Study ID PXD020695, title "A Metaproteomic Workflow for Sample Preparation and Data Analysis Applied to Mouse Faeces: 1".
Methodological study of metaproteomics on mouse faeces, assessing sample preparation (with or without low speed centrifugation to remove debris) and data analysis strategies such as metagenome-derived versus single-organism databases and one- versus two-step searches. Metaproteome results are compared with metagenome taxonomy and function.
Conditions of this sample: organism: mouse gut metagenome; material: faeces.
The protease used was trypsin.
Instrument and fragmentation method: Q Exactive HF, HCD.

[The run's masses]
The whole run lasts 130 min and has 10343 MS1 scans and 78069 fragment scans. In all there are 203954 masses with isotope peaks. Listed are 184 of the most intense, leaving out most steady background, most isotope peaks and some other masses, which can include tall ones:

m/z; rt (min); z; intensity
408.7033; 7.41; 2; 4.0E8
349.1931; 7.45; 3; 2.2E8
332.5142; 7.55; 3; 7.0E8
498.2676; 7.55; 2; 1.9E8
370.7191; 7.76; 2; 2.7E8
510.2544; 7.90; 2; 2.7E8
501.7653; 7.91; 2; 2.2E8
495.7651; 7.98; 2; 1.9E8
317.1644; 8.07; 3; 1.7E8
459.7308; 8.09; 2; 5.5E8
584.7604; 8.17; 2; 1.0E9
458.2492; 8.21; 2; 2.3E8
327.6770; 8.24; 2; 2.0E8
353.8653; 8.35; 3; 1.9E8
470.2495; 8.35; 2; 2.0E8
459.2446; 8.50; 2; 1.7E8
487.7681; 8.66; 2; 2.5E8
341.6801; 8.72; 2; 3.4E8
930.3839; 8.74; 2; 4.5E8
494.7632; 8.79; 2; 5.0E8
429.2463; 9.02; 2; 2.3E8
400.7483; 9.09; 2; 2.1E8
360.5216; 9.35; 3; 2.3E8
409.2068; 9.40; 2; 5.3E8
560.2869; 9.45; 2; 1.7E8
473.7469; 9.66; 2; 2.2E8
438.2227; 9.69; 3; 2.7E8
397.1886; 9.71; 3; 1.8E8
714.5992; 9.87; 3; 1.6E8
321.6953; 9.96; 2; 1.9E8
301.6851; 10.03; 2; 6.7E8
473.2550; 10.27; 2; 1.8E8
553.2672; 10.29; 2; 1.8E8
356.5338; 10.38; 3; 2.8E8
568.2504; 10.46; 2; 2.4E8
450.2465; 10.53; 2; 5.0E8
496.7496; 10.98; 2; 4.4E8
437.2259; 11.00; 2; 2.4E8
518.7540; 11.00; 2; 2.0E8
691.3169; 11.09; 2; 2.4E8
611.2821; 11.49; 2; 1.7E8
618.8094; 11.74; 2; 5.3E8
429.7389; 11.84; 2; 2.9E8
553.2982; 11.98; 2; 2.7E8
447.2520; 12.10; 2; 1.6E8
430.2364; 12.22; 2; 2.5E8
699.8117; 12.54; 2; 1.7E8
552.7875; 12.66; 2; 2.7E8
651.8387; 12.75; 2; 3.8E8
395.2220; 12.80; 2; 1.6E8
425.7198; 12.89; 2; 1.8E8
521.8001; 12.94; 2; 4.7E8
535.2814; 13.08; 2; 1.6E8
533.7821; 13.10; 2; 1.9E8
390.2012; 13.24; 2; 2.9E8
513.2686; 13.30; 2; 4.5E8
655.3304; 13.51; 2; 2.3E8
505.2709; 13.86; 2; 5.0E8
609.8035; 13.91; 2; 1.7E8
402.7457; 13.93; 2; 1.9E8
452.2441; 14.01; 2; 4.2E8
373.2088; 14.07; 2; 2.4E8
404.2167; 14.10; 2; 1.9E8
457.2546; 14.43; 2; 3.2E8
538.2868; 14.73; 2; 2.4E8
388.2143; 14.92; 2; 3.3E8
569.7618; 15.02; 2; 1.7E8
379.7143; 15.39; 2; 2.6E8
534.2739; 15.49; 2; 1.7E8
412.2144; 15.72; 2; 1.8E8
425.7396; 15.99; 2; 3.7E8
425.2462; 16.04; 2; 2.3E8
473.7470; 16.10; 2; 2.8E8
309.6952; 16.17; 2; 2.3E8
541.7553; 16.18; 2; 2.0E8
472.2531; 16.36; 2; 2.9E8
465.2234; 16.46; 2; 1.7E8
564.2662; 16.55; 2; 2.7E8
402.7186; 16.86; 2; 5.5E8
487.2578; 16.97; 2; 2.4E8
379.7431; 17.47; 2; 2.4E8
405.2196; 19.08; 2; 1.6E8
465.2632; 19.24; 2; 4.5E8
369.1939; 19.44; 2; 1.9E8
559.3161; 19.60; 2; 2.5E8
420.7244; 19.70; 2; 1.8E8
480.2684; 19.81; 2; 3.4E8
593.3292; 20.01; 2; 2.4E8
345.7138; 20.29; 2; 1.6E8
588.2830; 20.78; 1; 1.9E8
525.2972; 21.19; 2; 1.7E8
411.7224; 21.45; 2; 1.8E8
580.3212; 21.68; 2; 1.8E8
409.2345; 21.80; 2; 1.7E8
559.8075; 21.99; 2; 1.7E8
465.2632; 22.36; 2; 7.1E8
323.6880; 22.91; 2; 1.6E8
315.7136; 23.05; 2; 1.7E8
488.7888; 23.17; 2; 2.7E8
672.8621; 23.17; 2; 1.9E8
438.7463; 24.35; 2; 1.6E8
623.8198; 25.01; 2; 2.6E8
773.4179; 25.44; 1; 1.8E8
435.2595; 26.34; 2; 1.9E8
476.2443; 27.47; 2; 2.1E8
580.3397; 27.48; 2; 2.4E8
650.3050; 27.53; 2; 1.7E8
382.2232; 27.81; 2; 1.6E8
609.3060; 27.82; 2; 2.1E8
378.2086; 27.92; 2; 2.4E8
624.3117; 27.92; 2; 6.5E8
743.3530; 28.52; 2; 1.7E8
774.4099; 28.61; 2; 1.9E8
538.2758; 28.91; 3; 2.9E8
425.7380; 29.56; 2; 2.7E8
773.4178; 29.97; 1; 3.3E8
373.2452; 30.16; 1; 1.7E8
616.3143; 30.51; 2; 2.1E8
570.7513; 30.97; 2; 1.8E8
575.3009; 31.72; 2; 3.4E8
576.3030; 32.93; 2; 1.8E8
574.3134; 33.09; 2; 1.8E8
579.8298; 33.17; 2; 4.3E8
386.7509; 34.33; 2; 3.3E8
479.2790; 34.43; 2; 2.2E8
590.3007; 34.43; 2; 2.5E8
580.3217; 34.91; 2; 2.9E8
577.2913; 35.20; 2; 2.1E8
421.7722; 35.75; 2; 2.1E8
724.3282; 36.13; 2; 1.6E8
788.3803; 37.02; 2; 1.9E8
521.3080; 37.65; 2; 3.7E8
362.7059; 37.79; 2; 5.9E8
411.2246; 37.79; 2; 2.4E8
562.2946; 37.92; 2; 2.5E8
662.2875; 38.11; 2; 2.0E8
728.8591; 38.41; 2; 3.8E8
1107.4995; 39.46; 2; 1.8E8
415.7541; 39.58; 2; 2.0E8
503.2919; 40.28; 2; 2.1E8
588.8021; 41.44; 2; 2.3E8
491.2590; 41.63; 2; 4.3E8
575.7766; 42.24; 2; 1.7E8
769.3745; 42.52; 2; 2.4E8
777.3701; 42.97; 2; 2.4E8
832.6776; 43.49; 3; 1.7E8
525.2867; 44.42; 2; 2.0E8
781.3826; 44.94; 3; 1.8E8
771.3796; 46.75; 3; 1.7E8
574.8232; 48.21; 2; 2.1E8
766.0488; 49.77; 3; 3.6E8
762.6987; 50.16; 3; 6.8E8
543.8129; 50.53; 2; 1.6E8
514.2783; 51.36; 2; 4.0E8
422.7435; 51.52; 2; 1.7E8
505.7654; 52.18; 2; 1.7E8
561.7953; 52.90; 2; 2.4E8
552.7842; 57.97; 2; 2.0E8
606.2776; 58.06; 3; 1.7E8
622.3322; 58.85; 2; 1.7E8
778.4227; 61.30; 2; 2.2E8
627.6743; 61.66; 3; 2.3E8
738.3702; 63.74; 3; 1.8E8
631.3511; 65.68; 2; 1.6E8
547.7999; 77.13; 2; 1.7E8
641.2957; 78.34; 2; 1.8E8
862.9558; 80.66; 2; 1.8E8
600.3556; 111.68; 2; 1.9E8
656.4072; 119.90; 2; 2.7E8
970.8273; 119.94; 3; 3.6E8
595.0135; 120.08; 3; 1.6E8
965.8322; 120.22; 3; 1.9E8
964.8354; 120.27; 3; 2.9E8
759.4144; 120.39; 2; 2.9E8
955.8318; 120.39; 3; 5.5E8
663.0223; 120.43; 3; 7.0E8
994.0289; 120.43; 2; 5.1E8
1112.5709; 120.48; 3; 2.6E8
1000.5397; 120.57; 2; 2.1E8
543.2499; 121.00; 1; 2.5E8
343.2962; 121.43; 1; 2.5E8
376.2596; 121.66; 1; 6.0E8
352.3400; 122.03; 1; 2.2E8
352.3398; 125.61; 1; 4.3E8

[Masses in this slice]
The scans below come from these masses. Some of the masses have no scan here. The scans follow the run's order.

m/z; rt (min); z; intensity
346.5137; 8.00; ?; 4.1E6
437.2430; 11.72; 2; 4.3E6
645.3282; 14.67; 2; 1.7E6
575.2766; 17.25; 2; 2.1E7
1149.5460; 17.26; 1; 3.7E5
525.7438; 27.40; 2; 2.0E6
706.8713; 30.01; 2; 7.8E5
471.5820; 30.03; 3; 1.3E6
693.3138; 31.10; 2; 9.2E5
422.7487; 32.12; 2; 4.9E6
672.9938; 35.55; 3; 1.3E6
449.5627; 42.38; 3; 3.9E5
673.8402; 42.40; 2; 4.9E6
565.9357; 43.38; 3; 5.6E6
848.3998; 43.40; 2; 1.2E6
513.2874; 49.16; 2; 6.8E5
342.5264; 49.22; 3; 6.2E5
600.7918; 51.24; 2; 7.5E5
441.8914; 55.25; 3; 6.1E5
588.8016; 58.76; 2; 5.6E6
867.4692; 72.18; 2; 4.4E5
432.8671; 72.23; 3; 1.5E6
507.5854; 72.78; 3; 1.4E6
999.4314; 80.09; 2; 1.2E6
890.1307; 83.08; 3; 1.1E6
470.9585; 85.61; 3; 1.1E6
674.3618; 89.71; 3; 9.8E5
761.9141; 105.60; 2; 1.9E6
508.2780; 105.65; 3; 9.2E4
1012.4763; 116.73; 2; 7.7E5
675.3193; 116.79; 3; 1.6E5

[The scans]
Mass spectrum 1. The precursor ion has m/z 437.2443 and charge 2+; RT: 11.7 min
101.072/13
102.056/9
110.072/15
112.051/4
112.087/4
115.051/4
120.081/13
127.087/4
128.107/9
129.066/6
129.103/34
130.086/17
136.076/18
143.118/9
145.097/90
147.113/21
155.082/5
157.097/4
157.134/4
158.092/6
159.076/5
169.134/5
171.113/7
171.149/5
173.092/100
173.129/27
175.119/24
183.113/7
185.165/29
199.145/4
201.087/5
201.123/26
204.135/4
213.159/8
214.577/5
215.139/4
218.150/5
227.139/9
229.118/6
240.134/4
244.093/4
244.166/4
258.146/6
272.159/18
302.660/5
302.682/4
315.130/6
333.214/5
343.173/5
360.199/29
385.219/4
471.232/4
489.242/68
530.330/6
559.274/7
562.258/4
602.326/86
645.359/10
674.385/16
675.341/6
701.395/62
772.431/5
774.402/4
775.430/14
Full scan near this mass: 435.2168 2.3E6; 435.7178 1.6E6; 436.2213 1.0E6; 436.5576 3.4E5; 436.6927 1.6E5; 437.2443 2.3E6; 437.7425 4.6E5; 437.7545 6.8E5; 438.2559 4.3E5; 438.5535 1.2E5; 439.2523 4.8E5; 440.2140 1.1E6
Interpreted peaks: E immonium = 102.056, R-17 immonium = 112.087, internal-AV-28 = 143.118, a2 = 145.097, b2-18 = 155.082, y1-17 = 158.092, internal-AV = 171.113, b2 = 173.092, y1 = 175.119, internal-VI-28 = 185.165, internal-EA = 201.087, internal-VI = 213.159, a3 = 244.166, b3 = 272.159, internal-EAN = 315.130, y3-17 = 343.173, y3 = 360.199, y4-18 = 471.232, y4 = 489.242, y5 = 602.326, y6 = 701.395, y7 = 772.431
Best match: TAVIEANR
Confidence in the match: very high

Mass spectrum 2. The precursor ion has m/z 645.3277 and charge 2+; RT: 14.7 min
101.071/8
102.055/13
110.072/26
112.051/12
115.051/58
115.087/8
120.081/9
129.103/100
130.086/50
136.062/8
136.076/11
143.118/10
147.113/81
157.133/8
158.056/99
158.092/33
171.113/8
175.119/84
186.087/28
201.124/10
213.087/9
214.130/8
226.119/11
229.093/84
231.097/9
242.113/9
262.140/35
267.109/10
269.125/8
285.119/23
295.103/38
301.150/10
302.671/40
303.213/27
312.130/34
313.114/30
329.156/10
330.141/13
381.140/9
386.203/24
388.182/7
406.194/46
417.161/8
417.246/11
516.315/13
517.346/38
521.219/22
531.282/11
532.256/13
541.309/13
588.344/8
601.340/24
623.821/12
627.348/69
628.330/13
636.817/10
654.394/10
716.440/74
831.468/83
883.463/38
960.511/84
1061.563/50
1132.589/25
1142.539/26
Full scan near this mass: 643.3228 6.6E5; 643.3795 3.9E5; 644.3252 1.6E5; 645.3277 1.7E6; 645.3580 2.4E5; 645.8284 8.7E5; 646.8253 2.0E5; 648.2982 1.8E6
Interpreted peaks: y1-18 = 129.103, y1-17 = 130.086, y1 = 147.113, b2 = 214.130, y2 = 262.140, b3-17 = 312.130, b3 = 329.156, y4-18 = 388.182, y4 = 406.194, y5 = 521.219, b5 = 541.309, b6 = 654.394, b8 = 883.463, b11 = 1142.539
Best match: GRDIVLNDGSDK as its M+1 isotope
Confidence in the match: very high

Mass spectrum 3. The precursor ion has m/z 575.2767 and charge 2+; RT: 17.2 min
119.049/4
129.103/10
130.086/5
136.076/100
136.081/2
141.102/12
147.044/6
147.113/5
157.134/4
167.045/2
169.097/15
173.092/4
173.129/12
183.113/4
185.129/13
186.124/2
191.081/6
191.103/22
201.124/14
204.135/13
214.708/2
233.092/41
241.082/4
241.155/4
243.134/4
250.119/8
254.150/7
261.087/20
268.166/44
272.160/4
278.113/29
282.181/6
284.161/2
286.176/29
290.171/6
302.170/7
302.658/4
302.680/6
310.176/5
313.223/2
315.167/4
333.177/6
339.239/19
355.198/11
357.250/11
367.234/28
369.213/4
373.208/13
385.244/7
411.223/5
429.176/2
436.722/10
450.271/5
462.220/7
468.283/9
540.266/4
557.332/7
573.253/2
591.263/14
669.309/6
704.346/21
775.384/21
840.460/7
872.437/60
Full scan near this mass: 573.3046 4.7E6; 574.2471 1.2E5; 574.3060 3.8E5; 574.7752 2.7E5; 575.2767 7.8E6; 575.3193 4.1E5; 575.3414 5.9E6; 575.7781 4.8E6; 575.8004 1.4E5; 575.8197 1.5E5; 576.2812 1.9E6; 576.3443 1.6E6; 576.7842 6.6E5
Interpreted peaks: y1-18 = 129.103, y1-17 = 130.086, Y immonium = 136.076, internal-PA-28 = 141.102, y1 = 147.113, internal-AL-28 = 157.134, internal-PA = 169.097, internal-AL = 185.129, y2-18 = 186.124, y2 = 204.135, internal-LE = 243.134, a2 = 250.119, b2-17 = 261.087, b2 = 278.113, internal-PAL = 282.181, y3-18 = 315.167, y3 = 333.177, internal-PALE = 411.223, b4-17 = 429.176, y8^2 = 436.722, y4 = 462.220, internal-PALEE = 540.266, y5-18 = 573.253, y5 = 591.263, internal-PALEEE = 669.309, y6 = 704.346, y7 = 775.384, y8 = 872.437
Best match: YNPALEEEGK
Confidence in the match: very high

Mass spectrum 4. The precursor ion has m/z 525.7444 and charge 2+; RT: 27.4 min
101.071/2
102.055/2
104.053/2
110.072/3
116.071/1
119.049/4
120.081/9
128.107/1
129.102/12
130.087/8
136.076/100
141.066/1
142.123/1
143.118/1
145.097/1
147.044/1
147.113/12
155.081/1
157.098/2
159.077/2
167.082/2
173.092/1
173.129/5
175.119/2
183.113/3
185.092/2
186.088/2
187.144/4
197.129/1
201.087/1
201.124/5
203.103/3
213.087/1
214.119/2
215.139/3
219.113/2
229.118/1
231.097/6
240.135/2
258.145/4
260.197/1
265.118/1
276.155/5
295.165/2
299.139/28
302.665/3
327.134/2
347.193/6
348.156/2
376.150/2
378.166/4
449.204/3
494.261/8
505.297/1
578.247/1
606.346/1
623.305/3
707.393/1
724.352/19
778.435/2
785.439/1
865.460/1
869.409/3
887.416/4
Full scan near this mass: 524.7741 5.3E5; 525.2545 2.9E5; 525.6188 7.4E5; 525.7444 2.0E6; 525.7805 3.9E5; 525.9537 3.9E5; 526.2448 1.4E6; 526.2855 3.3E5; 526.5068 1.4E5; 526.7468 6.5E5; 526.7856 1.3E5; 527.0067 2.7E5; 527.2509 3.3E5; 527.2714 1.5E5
Interpreted peaks: E immonium = 102.055, F immonium = 120.081, y1-18 = 129.102, y1-17 = 130.087, Y immonium = 136.076, y1 = 147.113, internal-AE-28 = 173.092, internal-AE = 201.087, internal-TE-28 = 203.103, internal-TE-18 = 213.087, internal-FA = 219.113, internal-TE = 231.097, y2-18 = 258.145, internal-YT = 265.118, y2 = 276.155, a2 = 299.139, b2 = 327.134, y3 = 347.193, internal-EFA = 348.156, internal-TEF = 378.166, internal-TEFA = 449.204, y4 = 494.261, y5 = 623.305, y6 = 724.352, y7-18 = 869.409, y7 = 887.416
Best match: YYTEFAEK
Confidence in the match: very high

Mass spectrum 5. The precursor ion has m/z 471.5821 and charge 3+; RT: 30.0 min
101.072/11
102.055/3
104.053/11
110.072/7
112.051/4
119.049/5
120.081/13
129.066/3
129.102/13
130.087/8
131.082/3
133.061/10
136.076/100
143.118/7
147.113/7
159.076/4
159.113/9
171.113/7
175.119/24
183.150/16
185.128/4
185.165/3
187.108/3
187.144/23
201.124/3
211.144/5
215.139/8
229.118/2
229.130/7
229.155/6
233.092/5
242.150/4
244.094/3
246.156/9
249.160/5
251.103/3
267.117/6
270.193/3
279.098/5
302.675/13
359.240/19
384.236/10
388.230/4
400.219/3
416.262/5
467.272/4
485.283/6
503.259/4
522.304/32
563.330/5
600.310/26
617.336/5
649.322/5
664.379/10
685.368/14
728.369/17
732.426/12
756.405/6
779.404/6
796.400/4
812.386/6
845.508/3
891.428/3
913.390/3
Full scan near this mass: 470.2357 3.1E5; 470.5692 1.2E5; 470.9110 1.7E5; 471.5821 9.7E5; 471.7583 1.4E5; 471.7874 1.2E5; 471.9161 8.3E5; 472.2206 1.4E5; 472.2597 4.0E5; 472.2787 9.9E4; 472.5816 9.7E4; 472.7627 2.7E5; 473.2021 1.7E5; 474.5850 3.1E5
Interpreted peaks: Q immonium = 101.072, Y immonium = 136.076, y1 = 175.119, internal-LA = 185.128, y2-17 = 229.130, internal-DQ = 244.094, y2 = 246.156, b2 = 270.193, y3 = 359.240, b3 = 384.236, b4-18 = 467.272, b4 = 485.283, y4 = 522.304, b5 = 600.310, y5 = 685.368, b6 = 728.369, y6-17 = 796.400, b7 = 891.428
Best match: RINTDQYYLAR
Confidence in the match: very high

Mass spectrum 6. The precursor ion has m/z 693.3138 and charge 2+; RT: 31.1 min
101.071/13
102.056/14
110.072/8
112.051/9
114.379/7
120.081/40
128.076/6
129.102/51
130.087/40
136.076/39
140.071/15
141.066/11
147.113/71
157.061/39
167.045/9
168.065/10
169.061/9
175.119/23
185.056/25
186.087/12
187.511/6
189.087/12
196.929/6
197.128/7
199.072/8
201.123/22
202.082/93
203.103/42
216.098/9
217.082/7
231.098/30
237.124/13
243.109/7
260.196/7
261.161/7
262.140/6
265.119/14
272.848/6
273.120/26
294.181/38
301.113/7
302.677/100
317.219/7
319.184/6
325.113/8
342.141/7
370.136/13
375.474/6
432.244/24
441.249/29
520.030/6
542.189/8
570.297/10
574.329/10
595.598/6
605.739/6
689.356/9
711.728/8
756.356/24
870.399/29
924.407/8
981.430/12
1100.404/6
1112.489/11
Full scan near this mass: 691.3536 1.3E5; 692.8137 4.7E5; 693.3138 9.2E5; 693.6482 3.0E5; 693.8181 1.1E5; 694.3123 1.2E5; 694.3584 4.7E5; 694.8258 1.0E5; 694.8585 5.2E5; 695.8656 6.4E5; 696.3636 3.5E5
Interpreted peaks: Q immonium = 101.071, E immonium = 102.056, F immonium = 120.081, y1-18 = 129.102, y1-17 = 130.087, y1 = 147.113, b2-17 = 185.056, b2 = 202.082, b3 = 273.120, y2 = 294.181, internal-NGE = 301.113, b4-17 = 370.136, y3 = 441.249, y4 = 570.297, y6 = 756.356, y7 = 870.399, y8-17 = 981.430
Best match: SNANQNGEEFFK as its M+1 isotope
Confidence in the match: very high

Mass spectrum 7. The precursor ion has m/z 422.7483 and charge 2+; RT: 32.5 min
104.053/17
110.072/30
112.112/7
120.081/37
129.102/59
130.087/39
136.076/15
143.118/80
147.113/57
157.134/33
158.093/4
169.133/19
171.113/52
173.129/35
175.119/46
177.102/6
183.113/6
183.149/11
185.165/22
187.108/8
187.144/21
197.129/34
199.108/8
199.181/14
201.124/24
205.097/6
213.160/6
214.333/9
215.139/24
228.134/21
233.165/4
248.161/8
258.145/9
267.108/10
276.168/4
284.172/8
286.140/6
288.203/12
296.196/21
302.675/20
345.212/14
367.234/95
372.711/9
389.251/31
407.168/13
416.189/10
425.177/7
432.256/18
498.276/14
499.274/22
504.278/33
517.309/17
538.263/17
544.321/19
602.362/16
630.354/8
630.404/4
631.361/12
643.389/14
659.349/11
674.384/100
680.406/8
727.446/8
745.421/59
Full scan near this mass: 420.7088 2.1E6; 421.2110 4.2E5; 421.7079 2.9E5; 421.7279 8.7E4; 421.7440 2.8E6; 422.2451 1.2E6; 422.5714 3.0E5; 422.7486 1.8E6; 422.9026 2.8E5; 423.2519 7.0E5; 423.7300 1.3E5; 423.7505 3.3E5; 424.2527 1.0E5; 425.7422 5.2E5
Interpreted peaks: a2 = 143.118, y1-17 = 158.093, b2 = 171.113, y1 = 175.119, b3 = 228.134, y2 = 276.168, internal-GLD = 286.140, y3 = 389.251, y4 = 504.278, y6 = 674.384, y7 = 745.421
Best match: VAGLDITR
Confidence in the match: very high

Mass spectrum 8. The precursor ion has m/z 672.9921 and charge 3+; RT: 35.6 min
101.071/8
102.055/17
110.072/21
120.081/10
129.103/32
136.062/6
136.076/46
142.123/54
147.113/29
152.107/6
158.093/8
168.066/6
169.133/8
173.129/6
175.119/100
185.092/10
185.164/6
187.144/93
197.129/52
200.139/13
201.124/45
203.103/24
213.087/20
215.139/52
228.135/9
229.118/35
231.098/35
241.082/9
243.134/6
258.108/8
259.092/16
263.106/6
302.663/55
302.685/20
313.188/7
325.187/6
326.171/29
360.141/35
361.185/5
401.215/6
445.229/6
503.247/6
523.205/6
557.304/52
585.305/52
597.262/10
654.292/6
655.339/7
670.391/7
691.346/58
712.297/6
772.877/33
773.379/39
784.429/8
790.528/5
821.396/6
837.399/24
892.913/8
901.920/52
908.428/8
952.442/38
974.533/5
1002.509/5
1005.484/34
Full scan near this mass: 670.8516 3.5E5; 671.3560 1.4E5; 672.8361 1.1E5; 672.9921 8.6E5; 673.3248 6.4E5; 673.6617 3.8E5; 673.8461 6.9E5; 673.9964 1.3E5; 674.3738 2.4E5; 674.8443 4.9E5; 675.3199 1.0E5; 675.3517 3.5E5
Interpreted peaks: E immonium = 102.055, Y immonium = 136.076, y1-17 = 158.093, y1 = 175.119, internal-PD-28 = 185.092, a2 = 187.144, b2-18 = 197.129, internal-NL-28 = 200.139, internal-TE-28 = 203.103, internal-PD = 213.087, b2 = 215.139, internal-NL = 228.135, internal-TE = 231.098, internal-EE-18 = 241.082, internal-EE = 259.092, internal-NLP = 325.187, b3-18 = 326.171, internal-TEE = 360.141, y3 = 361.185, internal-TEEY = 523.205, y5 = 557.304, y10^2 = 585.305, y6 = 670.391, y12^2 = 691.346, internal-PDNRDN = 712.297, y13^2 = 772.877, y13^2 iso1 = 773.379, y7 = 784.429, y14^2 = 837.399, y15-18^2 = 892.913, y15^2 = 901.920, y16^2 = 952.442
Best match: ITEEYPDNRDNLPVADR
Confidence in the match: very high

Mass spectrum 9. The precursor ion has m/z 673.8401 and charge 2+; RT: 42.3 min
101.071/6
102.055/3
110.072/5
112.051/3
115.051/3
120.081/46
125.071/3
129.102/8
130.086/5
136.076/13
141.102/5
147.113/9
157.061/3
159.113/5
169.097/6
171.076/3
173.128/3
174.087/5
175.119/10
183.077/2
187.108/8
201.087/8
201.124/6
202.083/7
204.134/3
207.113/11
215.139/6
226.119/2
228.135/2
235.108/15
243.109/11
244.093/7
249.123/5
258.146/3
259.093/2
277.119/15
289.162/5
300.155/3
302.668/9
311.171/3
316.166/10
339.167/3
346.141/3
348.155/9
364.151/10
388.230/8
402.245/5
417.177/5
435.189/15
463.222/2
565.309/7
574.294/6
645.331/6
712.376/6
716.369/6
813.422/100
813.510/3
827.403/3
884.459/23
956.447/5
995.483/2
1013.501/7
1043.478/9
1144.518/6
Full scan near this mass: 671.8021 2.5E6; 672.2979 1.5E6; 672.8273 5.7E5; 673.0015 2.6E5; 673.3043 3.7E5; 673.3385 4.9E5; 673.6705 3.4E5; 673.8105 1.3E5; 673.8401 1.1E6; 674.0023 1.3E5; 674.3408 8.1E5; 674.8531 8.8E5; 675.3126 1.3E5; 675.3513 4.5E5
Interpreted peaks: E immonium = 102.055, F immonium = 120.081, a2 = 159.113, b2-18 = 169.097, y1 = 175.119, internal-EA-18 = 183.077, b2 = 187.108, internal-EA = 201.087, internal-SF-28 = 207.113, internal-SF = 235.108, internal-FE-28 = 249.123, internal-FE = 277.119, internal-APAA = 311.171, b3-18 = 316.166, internal-SFE-18 = 346.141, internal-FEA = 348.155, internal-SFE = 364.151, y3 = 388.230, internal-SFEA = 435.189, b4 = 463.222, y5 = 574.294, y6 = 645.331, y7 = 716.369, y8 = 813.422, y9 = 884.459, y10-18 = 995.483, y10 = 1013.501
Best match: VSFEAPAAADNVR
Confidence in the match: very high

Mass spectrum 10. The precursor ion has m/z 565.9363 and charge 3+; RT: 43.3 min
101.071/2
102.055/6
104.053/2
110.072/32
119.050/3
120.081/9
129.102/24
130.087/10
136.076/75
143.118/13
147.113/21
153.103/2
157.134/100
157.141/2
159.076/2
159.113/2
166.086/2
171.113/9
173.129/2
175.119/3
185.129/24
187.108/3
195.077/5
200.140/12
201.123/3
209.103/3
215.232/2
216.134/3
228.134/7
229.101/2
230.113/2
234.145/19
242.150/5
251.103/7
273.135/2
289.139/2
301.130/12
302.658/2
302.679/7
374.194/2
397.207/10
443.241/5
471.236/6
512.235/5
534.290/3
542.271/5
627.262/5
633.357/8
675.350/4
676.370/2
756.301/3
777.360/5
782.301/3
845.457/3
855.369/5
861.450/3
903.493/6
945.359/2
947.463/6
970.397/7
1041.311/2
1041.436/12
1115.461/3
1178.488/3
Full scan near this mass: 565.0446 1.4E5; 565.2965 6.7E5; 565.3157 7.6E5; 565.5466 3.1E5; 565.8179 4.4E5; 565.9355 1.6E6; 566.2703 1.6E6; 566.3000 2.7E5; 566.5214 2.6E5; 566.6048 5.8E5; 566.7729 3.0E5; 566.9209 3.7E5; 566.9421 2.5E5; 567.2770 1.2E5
Interpreted peaks: E immonium = 102.055, H immonium = 110.072, y1-18 = 129.102, y1-17 = 130.087, Y immonium = 136.076, internal-LG-28 = 143.118, y1 = 147.113, a2 = 157.134, internal-LG = 171.113, b2 = 185.129, internal-HA = 209.103, y2-18 = 216.134, y2 = 234.145, b3 = 242.150, internal-YS = 251.103, internal-YH-28 = 273.135, internal-YH = 301.130, y3 = 397.207, internal-GIYH = 471.236, y4 = 512.235, y5 = 627.262, y6 = 756.301, y7 = 855.369, y8 = 970.397, y9 = 1041.436, y10 = 1178.488
Best match: ALGIYHADVEDDYSK
Confidence in the match: very high

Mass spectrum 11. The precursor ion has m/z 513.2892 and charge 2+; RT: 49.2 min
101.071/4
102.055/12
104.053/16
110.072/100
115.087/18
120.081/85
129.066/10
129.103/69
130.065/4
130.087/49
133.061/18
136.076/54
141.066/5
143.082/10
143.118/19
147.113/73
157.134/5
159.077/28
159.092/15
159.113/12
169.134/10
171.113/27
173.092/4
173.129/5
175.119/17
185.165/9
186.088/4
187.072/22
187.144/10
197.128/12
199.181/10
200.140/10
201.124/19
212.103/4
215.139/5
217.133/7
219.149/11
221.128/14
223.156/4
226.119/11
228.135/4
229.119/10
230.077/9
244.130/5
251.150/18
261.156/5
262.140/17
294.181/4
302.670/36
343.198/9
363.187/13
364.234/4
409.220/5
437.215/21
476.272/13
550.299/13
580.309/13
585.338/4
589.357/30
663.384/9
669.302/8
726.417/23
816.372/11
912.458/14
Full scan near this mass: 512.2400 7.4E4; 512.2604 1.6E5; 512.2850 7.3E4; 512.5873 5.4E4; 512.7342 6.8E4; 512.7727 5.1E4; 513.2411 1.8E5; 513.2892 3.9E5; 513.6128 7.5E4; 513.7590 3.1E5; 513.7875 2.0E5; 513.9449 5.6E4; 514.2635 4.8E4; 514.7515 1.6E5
Interpreted peaks: H immonium = 110.072, y1-18 = 129.103, y1-17 = 130.087, y1 = 147.113, a2 = 159.077, b2 = 187.072, y2-18 = 244.130, y2 = 262.140, y3 = 363.187, internal-LHL = 364.234, a4 = 409.220, b4 = 437.215, y4 = 476.272, b5 = 550.299, y5 = 589.357, b6 = 663.384, y6 = 726.417
Best match: DALHLLTDK
Confidence in the match: very high

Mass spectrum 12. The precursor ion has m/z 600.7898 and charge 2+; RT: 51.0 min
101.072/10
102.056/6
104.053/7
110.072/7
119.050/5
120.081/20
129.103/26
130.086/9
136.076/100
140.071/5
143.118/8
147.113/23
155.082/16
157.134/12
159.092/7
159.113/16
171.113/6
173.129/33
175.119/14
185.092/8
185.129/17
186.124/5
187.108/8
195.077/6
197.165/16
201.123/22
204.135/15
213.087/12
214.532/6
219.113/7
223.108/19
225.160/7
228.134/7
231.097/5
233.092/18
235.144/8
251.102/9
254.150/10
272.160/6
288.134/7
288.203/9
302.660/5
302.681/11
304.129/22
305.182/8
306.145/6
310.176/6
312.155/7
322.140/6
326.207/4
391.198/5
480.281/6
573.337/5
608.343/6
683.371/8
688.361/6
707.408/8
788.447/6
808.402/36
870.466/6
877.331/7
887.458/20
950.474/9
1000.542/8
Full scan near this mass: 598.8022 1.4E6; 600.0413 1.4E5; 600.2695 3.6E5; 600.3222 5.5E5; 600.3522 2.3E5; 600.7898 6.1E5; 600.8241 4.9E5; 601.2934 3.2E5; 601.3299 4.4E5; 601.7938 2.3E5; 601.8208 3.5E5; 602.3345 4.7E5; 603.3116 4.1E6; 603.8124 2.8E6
Interpreted peaks: E immonium = 102.056, M immonium = 104.053, Y immonium = 136.076, y1 = 175.119, a2 = 223.108, b2-18 = 233.092, b2 = 251.102, y2 = 288.203, b3-18 = 304.129, b3 = 322.140, y6 = 808.402, y8 = 950.474
Best match: YSAAPYMEIR
Confidence in the match: very high

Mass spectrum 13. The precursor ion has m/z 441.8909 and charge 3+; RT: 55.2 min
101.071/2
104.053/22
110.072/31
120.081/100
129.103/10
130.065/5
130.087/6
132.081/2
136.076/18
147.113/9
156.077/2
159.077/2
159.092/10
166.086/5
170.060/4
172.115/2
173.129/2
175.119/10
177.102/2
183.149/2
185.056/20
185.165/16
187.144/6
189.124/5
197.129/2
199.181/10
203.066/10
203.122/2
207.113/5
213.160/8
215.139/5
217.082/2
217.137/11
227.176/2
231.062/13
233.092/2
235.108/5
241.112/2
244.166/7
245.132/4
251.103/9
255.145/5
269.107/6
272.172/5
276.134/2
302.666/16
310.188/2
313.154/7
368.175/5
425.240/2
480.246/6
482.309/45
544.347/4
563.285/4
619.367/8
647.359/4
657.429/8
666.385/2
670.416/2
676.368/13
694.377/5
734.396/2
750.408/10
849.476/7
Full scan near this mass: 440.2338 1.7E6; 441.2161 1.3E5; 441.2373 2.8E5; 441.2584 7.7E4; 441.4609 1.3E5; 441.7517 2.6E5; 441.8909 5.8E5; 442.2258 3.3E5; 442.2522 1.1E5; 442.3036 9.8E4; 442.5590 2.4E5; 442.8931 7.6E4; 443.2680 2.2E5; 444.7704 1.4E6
Interpreted peaks: M immonium = 104.053, H immonium = 110.072, y1 = 175.119, a2 = 203.066, b2 = 231.062, y2-17 = 255.145, y2 = 272.172, y5^2 = 310.188, internal-VMH = 368.175, y7^2 = 425.240, y4 = 482.309, y5 = 619.367, y6 = 750.408, y7 = 849.476
Best match: DDMIVMHPLPR
Confidence in the match: very high

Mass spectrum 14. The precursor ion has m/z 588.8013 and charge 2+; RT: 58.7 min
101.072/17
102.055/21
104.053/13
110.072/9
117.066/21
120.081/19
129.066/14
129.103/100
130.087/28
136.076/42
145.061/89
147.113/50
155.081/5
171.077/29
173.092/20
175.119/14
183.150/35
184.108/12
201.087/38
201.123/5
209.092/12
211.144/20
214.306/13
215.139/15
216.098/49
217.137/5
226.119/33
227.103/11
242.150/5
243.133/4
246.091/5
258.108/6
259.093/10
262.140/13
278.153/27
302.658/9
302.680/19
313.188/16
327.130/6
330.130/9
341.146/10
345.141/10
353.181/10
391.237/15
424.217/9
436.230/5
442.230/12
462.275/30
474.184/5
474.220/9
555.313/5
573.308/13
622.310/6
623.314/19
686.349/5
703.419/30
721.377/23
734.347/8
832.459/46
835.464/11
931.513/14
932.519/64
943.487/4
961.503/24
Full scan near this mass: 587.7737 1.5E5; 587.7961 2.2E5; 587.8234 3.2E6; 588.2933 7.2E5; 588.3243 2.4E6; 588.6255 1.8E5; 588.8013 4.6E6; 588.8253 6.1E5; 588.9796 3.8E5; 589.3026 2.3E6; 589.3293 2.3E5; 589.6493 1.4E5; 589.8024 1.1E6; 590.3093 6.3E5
Interpreted peaks: Q immonium = 101.072, E immonium = 102.055, M immonium = 104.053, a2 = 117.066, y1-18 = 129.103, y1-17 = 130.087, b2 = 145.061, y1 = 147.113, b3 = 216.098, internal-GAE = 258.108, y2 = 278.153, internal-IQA = 313.188, b4-18 = 327.130, internal-AEE = 330.130, b4 = 345.141, y3 = 391.237, internal-EIQA = 442.230, y4 = 462.275, b5 = 474.184, y5-17 = 573.308, y6 = 703.419, y7 = 832.459, y8-18 = 943.487, y8 = 961.503
Best match: SGAEEIQALMK
Confidence in the match: very high

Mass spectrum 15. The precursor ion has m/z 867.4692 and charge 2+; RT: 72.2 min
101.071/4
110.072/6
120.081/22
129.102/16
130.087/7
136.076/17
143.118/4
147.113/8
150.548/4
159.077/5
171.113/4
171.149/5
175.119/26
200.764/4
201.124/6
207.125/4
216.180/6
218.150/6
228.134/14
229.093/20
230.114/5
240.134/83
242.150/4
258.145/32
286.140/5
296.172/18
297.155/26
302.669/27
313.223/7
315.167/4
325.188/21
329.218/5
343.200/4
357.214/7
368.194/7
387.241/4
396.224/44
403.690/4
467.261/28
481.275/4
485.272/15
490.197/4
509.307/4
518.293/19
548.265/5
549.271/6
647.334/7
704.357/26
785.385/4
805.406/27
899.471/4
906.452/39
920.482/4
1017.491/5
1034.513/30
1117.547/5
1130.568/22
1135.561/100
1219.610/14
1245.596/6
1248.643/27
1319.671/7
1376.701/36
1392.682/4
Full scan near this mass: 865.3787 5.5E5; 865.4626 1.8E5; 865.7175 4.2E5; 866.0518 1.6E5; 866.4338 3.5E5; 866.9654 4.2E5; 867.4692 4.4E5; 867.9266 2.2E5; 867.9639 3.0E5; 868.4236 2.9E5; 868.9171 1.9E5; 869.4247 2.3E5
Interpreted peaks: Q immonium = 101.071, b2 = 159.077, y1 = 175.119, internal-VGA = 228.134, internal-TQ = 230.114, b3-18 = 240.134, internal-GAI = 242.150, b3 = 258.145, internal-ITQ-18 = 325.188, a4 = 329.218, internal-ITQ = 343.200, b4 = 357.214, b5-18 = 396.224, b6-18 = 467.261, b6 = 485.272, y4 = 518.293, y5 = 647.334, y6 = 704.357, y7 = 805.406, y8 = 906.452, y9-17 = 1017.491, y9 = 1034.513, y10-18 = 1117.547, y10 = 1135.561, y11 = 1248.643, y12 = 1319.671, y13 = 1376.701
Best match: ASVVGAITQTTGETLER as its M+1 isotope
Confidence in the match: high

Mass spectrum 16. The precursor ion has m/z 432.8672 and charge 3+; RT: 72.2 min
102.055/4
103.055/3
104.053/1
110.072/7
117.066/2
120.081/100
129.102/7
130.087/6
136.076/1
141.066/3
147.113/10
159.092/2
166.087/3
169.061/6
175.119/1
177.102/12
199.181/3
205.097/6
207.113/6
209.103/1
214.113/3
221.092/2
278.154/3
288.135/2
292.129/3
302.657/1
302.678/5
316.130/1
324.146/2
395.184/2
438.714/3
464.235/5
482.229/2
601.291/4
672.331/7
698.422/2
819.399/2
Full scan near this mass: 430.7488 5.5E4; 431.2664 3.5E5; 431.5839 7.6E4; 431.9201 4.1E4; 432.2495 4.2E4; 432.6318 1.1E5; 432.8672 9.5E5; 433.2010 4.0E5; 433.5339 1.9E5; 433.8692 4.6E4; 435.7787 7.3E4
Interpreted peaks: a1 = 102.055, M immonium = 104.053, H immonium = 110.072, F immonium = 120.081, y1-18 = 129.102, y1-17 = 130.087, y1 = 147.113, W immonium = 159.092, b2-18 = 169.061, internal-GF-28 = 177.102, internal-GF = 205.097, internal-AH = 209.103, y2 = 278.154, internal-GFS = 292.129, b3-18 = 316.130, internal-HW = 324.146, internal-AHW = 395.184, y7^2 = 438.714, y3 = 464.235, y8^2 = 482.229, y4 = 601.291, y5 = 672.331, y6 = 819.399
Best match: EGFSGFAHWMK
Confidence in the match: very high

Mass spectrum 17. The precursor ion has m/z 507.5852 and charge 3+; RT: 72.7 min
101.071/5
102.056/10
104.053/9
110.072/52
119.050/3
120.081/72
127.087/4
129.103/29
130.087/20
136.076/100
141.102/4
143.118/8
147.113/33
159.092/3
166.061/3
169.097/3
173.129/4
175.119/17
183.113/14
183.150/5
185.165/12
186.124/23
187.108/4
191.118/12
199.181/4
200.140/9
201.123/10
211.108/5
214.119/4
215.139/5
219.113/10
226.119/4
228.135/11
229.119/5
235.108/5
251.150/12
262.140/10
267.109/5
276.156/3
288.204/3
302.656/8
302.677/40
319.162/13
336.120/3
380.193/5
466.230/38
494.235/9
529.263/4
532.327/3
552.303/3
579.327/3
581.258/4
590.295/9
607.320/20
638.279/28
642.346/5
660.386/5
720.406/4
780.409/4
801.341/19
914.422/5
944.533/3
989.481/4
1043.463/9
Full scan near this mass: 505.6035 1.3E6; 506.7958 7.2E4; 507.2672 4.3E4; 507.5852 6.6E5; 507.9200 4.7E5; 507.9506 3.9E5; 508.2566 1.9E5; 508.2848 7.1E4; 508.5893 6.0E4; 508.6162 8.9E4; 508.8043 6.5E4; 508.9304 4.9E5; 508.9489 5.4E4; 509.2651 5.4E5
Interpreted peaks: E immonium = 102.056, H immonium = 110.072, F immonium = 120.081, y1-18 = 129.103, y1-17 = 130.087, Y immonium = 136.076, y1 = 147.113, a2 = 200.140, b2-17 = 211.108, b2 = 228.135, internal-LH = 251.150, y2 = 262.140, internal-HE = 267.109, y3 = 319.162, internal-YGD = 336.120, internal-LHE = 380.193, y4 = 466.230, internal-NLHE = 494.235, a5 = 579.327, y5 = 581.258, b5-17 = 590.295, b5 = 607.320, y6 = 638.279, b6 = 720.406, y7 = 801.341, y8 = 914.422, y9 = 1043.463
Best match: LNLHEIYGDFGDK
Confidence in the match: very high

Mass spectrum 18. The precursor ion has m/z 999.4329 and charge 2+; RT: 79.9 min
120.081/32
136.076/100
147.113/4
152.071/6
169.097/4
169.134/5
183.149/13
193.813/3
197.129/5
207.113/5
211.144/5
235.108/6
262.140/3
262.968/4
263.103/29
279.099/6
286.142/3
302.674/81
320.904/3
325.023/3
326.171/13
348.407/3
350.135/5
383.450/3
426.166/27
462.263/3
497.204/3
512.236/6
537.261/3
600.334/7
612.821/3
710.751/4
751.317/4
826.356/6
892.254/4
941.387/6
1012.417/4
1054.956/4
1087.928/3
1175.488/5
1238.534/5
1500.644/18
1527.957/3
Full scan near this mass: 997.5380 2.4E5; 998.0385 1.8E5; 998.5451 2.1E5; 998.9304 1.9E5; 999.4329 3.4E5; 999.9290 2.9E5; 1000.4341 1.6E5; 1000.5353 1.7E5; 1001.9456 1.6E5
Interpreted peaks: F immonium = 120.081, Y immonium = 136.076, y1 = 147.113, internal-AP = 169.097, internal-PL-28 = 183.149, internal-PL = 211.144, a2 = 235.108, y2 = 262.140, b2 = 263.103, internal-DY = 279.099, internal-PLD = 326.171, internal-DYA = 350.135, b3 = 426.166, b4 = 497.204, y4 = 512.236, y7 = 826.356, y8 = 941.387, y9 = 1012.417, y10 = 1175.488, y13 = 1500.644
Best match: FDYAPLDYADAQDSYDK as its M+1 isotope
Confidence in the match: very high

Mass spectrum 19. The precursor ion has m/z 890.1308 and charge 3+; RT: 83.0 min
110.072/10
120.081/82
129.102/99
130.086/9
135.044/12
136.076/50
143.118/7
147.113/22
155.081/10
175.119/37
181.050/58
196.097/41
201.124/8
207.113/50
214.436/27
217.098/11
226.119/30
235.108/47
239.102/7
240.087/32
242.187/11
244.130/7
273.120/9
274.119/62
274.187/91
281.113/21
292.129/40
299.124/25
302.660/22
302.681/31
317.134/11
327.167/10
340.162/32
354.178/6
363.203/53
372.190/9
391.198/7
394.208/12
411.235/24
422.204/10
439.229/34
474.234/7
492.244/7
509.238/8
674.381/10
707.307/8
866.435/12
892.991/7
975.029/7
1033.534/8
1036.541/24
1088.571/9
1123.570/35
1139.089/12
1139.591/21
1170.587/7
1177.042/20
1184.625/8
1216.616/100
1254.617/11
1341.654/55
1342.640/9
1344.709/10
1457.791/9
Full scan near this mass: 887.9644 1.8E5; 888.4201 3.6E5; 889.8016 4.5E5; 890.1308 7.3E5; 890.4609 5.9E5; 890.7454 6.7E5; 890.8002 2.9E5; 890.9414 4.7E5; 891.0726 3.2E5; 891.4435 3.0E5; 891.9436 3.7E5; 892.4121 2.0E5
Interpreted peaks: F immonium = 120.081, Y immonium = 136.076, y1 = 175.119, internal-VT = 201.124, a2 = 207.113, b2-18 = 217.098, internal-PQ = 226.119, b2 = 235.108, internal-LK = 242.187, internal-SGV = 244.130, b3-18 = 274.119, y2 = 274.187, b3 = 292.129, internal-PQT = 327.167, a4 = 363.203, y3-17 = 372.190, b4 = 391.198, b5-18 = 474.234, b5 = 492.244, y6 = 674.381, y16^2 = 892.991, y20^2 = 1088.571, y21^2 = 1139.089, y21^2 iso1 = 1139.591, y11 = 1216.616, y12 = 1344.709, y13 = 1457.791
Best match: FSGVTGGNYDVILKPQTTDATLDVR as its M+1 isotope
Confidence in the match: high

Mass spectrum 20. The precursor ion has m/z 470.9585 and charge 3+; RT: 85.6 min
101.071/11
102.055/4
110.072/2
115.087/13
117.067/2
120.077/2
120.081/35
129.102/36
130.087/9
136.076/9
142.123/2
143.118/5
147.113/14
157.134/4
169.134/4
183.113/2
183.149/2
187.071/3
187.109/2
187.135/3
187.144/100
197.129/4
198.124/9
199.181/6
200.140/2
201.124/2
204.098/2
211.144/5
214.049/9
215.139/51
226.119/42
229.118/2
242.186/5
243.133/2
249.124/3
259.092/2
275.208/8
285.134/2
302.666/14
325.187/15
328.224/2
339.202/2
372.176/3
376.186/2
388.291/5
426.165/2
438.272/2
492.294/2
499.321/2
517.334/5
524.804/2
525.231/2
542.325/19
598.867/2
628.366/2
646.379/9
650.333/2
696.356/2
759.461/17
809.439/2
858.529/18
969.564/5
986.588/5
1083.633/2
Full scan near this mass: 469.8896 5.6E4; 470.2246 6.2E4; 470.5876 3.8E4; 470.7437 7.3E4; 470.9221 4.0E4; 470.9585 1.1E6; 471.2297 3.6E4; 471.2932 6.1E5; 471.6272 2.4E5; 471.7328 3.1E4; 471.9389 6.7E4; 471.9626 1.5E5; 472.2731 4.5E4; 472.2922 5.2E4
Interpreted peaks: Q immonium = 101.071, E immonium = 102.055, y1-18 = 129.102, y1-17 = 130.087, y1 = 147.113, internal-IP-28 = 183.149, a2 = 187.144, b2-18 = 197.129, internal-PQ-28 = 198.124, internal-IP = 211.144, b2 = 215.139, internal-PQ = 226.119, internal-LK = 242.186, internal-IE = 243.133, internal-EE = 259.092, y2 = 275.208, internal-PQV = 325.187, b3 = 328.224, internal-IPQ = 339.202, internal-IEE = 372.176, y3 = 388.291, internal-IPQV = 438.272, y4-18 = 499.321, y4 = 517.334, y9^2 = 542.325, y10^2 = 598.867, y5-18 = 628.366, y5 = 646.379, internal-PQVIEE = 696.356, y6 = 759.461, y7 = 858.529, y8-17 = 969.564, y8 = 986.588, y9 = 1083.633
Best match: TLIPQVIEELKK
Confidence in the match: very high

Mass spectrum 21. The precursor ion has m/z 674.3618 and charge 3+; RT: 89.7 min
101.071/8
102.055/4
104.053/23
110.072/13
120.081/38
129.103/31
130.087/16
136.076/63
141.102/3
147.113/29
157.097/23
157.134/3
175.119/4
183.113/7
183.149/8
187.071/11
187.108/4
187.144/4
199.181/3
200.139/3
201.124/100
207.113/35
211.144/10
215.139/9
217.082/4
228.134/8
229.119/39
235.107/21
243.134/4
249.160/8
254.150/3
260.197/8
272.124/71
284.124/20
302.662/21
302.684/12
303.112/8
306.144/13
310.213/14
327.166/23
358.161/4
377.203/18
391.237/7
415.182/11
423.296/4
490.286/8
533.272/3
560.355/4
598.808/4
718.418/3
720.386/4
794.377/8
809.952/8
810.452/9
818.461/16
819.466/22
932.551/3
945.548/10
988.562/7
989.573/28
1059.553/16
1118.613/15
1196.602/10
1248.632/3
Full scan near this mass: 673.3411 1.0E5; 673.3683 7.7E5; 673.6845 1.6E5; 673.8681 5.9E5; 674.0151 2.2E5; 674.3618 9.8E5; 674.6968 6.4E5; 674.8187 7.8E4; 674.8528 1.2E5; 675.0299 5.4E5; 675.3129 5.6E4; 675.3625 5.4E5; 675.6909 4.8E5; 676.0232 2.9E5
Interpreted peaks: nothing assigned
Best match: not identified

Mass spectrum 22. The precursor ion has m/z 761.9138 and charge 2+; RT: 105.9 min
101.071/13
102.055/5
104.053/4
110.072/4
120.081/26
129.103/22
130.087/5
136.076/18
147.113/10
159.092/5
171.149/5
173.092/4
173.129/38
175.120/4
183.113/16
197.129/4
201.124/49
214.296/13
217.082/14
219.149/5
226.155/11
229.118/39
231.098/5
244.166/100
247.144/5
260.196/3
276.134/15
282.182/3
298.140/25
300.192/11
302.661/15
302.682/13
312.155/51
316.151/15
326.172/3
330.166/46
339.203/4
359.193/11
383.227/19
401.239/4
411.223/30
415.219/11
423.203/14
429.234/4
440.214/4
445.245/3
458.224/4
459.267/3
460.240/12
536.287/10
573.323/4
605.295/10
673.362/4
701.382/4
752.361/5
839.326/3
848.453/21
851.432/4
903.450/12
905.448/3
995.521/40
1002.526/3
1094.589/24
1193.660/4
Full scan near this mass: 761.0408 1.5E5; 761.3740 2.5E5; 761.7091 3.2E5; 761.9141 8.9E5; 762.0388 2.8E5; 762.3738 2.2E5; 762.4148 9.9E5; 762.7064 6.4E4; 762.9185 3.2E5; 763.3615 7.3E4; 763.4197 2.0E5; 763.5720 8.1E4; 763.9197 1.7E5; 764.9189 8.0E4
Interpreted peaks: Q immonium = 101.071, F immonium = 120.081, y1-18 = 129.103, y1-17 = 130.087, y1 = 147.113, a2 = 201.124, internal-DT = 217.082, internal-VF-28 = 219.149, y2-18 = 226.155, b2 = 229.118, y2 = 244.166, internal-VF = 247.144, internal-FQ = 276.134, internal-TVV-18 = 282.182, internal-DTV-18 = 298.140, internal-TVV = 300.192, b3-18 = 312.155, internal-DTV = 316.151, b3 = 330.166, y3 = 359.193, a4 = 401.239, b4-18 = 411.223, internal-DTVV = 415.219, internal-FFQ = 423.203, b4 = 429.234, internal-QITD = 458.224, y4 = 460.240, internal-FFQI = 536.287, y5 = 573.323, y6 = 701.382, y7 = 848.453, y8 = 995.521, y9 = 1094.589, y10 = 1193.660
Best match: IDTVVFFQITDPK
Confidence in the match: very high

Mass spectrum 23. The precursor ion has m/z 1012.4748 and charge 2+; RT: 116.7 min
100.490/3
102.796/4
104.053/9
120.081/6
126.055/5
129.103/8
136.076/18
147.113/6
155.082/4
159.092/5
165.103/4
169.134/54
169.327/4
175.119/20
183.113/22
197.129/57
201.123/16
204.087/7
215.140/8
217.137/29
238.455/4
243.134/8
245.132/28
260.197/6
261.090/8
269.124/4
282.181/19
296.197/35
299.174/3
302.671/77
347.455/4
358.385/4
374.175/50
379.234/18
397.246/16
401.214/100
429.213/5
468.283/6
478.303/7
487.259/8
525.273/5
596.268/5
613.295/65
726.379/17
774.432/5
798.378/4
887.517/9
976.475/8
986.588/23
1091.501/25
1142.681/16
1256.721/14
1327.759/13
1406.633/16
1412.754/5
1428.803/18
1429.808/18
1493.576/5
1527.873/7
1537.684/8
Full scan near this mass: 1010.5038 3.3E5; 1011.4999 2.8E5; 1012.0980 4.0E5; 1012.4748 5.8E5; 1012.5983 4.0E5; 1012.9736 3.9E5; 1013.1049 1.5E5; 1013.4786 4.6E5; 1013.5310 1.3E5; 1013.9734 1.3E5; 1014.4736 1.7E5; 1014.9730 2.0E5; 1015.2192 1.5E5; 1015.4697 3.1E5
Interpreted peaks: M immonium = 104.053, Y immonium = 136.076, y1 = 175.119, internal-TV-18 = 183.113, internal-TV = 201.123, internal-EL-28 = 215.140, a2 = 217.137, internal-EL = 243.134, b2 = 245.132, internal-ME = 261.090, b3 = 374.175, y3 = 401.214, b4 = 487.259, y5-17 = 596.268, y5 = 613.295, y6 = 726.379, y8 = 976.475, y9 = 1091.501, y12 = 1406.633, y13 = 1537.684
Best match: IMELMDTVDSYIPDPQ(deam)R
Confidence in the match: very high

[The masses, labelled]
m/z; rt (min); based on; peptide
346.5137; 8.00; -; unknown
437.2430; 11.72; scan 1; TAVIEANR
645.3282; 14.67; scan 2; GRDIVLNDGSDK as its M+1 isotope
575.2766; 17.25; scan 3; YNPALEEEGK
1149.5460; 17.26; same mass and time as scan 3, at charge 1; YNPALEEEGK
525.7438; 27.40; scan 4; YYTEFAEK
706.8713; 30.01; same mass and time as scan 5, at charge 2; RINTDQYYLAR
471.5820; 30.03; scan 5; RINTDQYYLAR
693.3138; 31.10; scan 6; SNANQNGEEFFK as its M+1 isotope
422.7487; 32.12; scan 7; VAGLDITR
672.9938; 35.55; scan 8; ITEEYPDNRDNLPVADR
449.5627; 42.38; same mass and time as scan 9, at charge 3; VSFEAPAAADNVR
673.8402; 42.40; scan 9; VSFEAPAAADNVR
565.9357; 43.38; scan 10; ALGIYHADVEDDYSK
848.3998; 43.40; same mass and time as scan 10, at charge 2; ALGIYHADVEDDYSK
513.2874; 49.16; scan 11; DALHLLTDK
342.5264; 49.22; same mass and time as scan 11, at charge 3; DALHLLTDK
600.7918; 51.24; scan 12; YSAAPYMEIR
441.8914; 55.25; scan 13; DDMIVMHPLPR
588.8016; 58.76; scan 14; SGAEEIQALMK
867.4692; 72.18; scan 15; ASVVGAITQTTGETLER as its M+1 isotope
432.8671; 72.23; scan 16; EGFSGFAHWMK
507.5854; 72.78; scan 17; LNLHEIYGDFGDK
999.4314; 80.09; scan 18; FDYAPLDYADAQDSYDK as its M+1 isotope
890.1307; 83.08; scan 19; FSGVTGGNYDVILKPQTTDATLDVR as its M+1 isotope
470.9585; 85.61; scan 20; TLIPQVIEELKK
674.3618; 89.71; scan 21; unknown
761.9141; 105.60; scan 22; IDTVVFFQITDPK
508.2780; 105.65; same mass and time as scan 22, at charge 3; IDTVVFFQITDPK
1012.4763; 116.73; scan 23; IMELMDTVDSYIPDPQ(deam)R
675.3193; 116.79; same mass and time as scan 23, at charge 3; IMELMDTVDSYIPDPQ(deam)R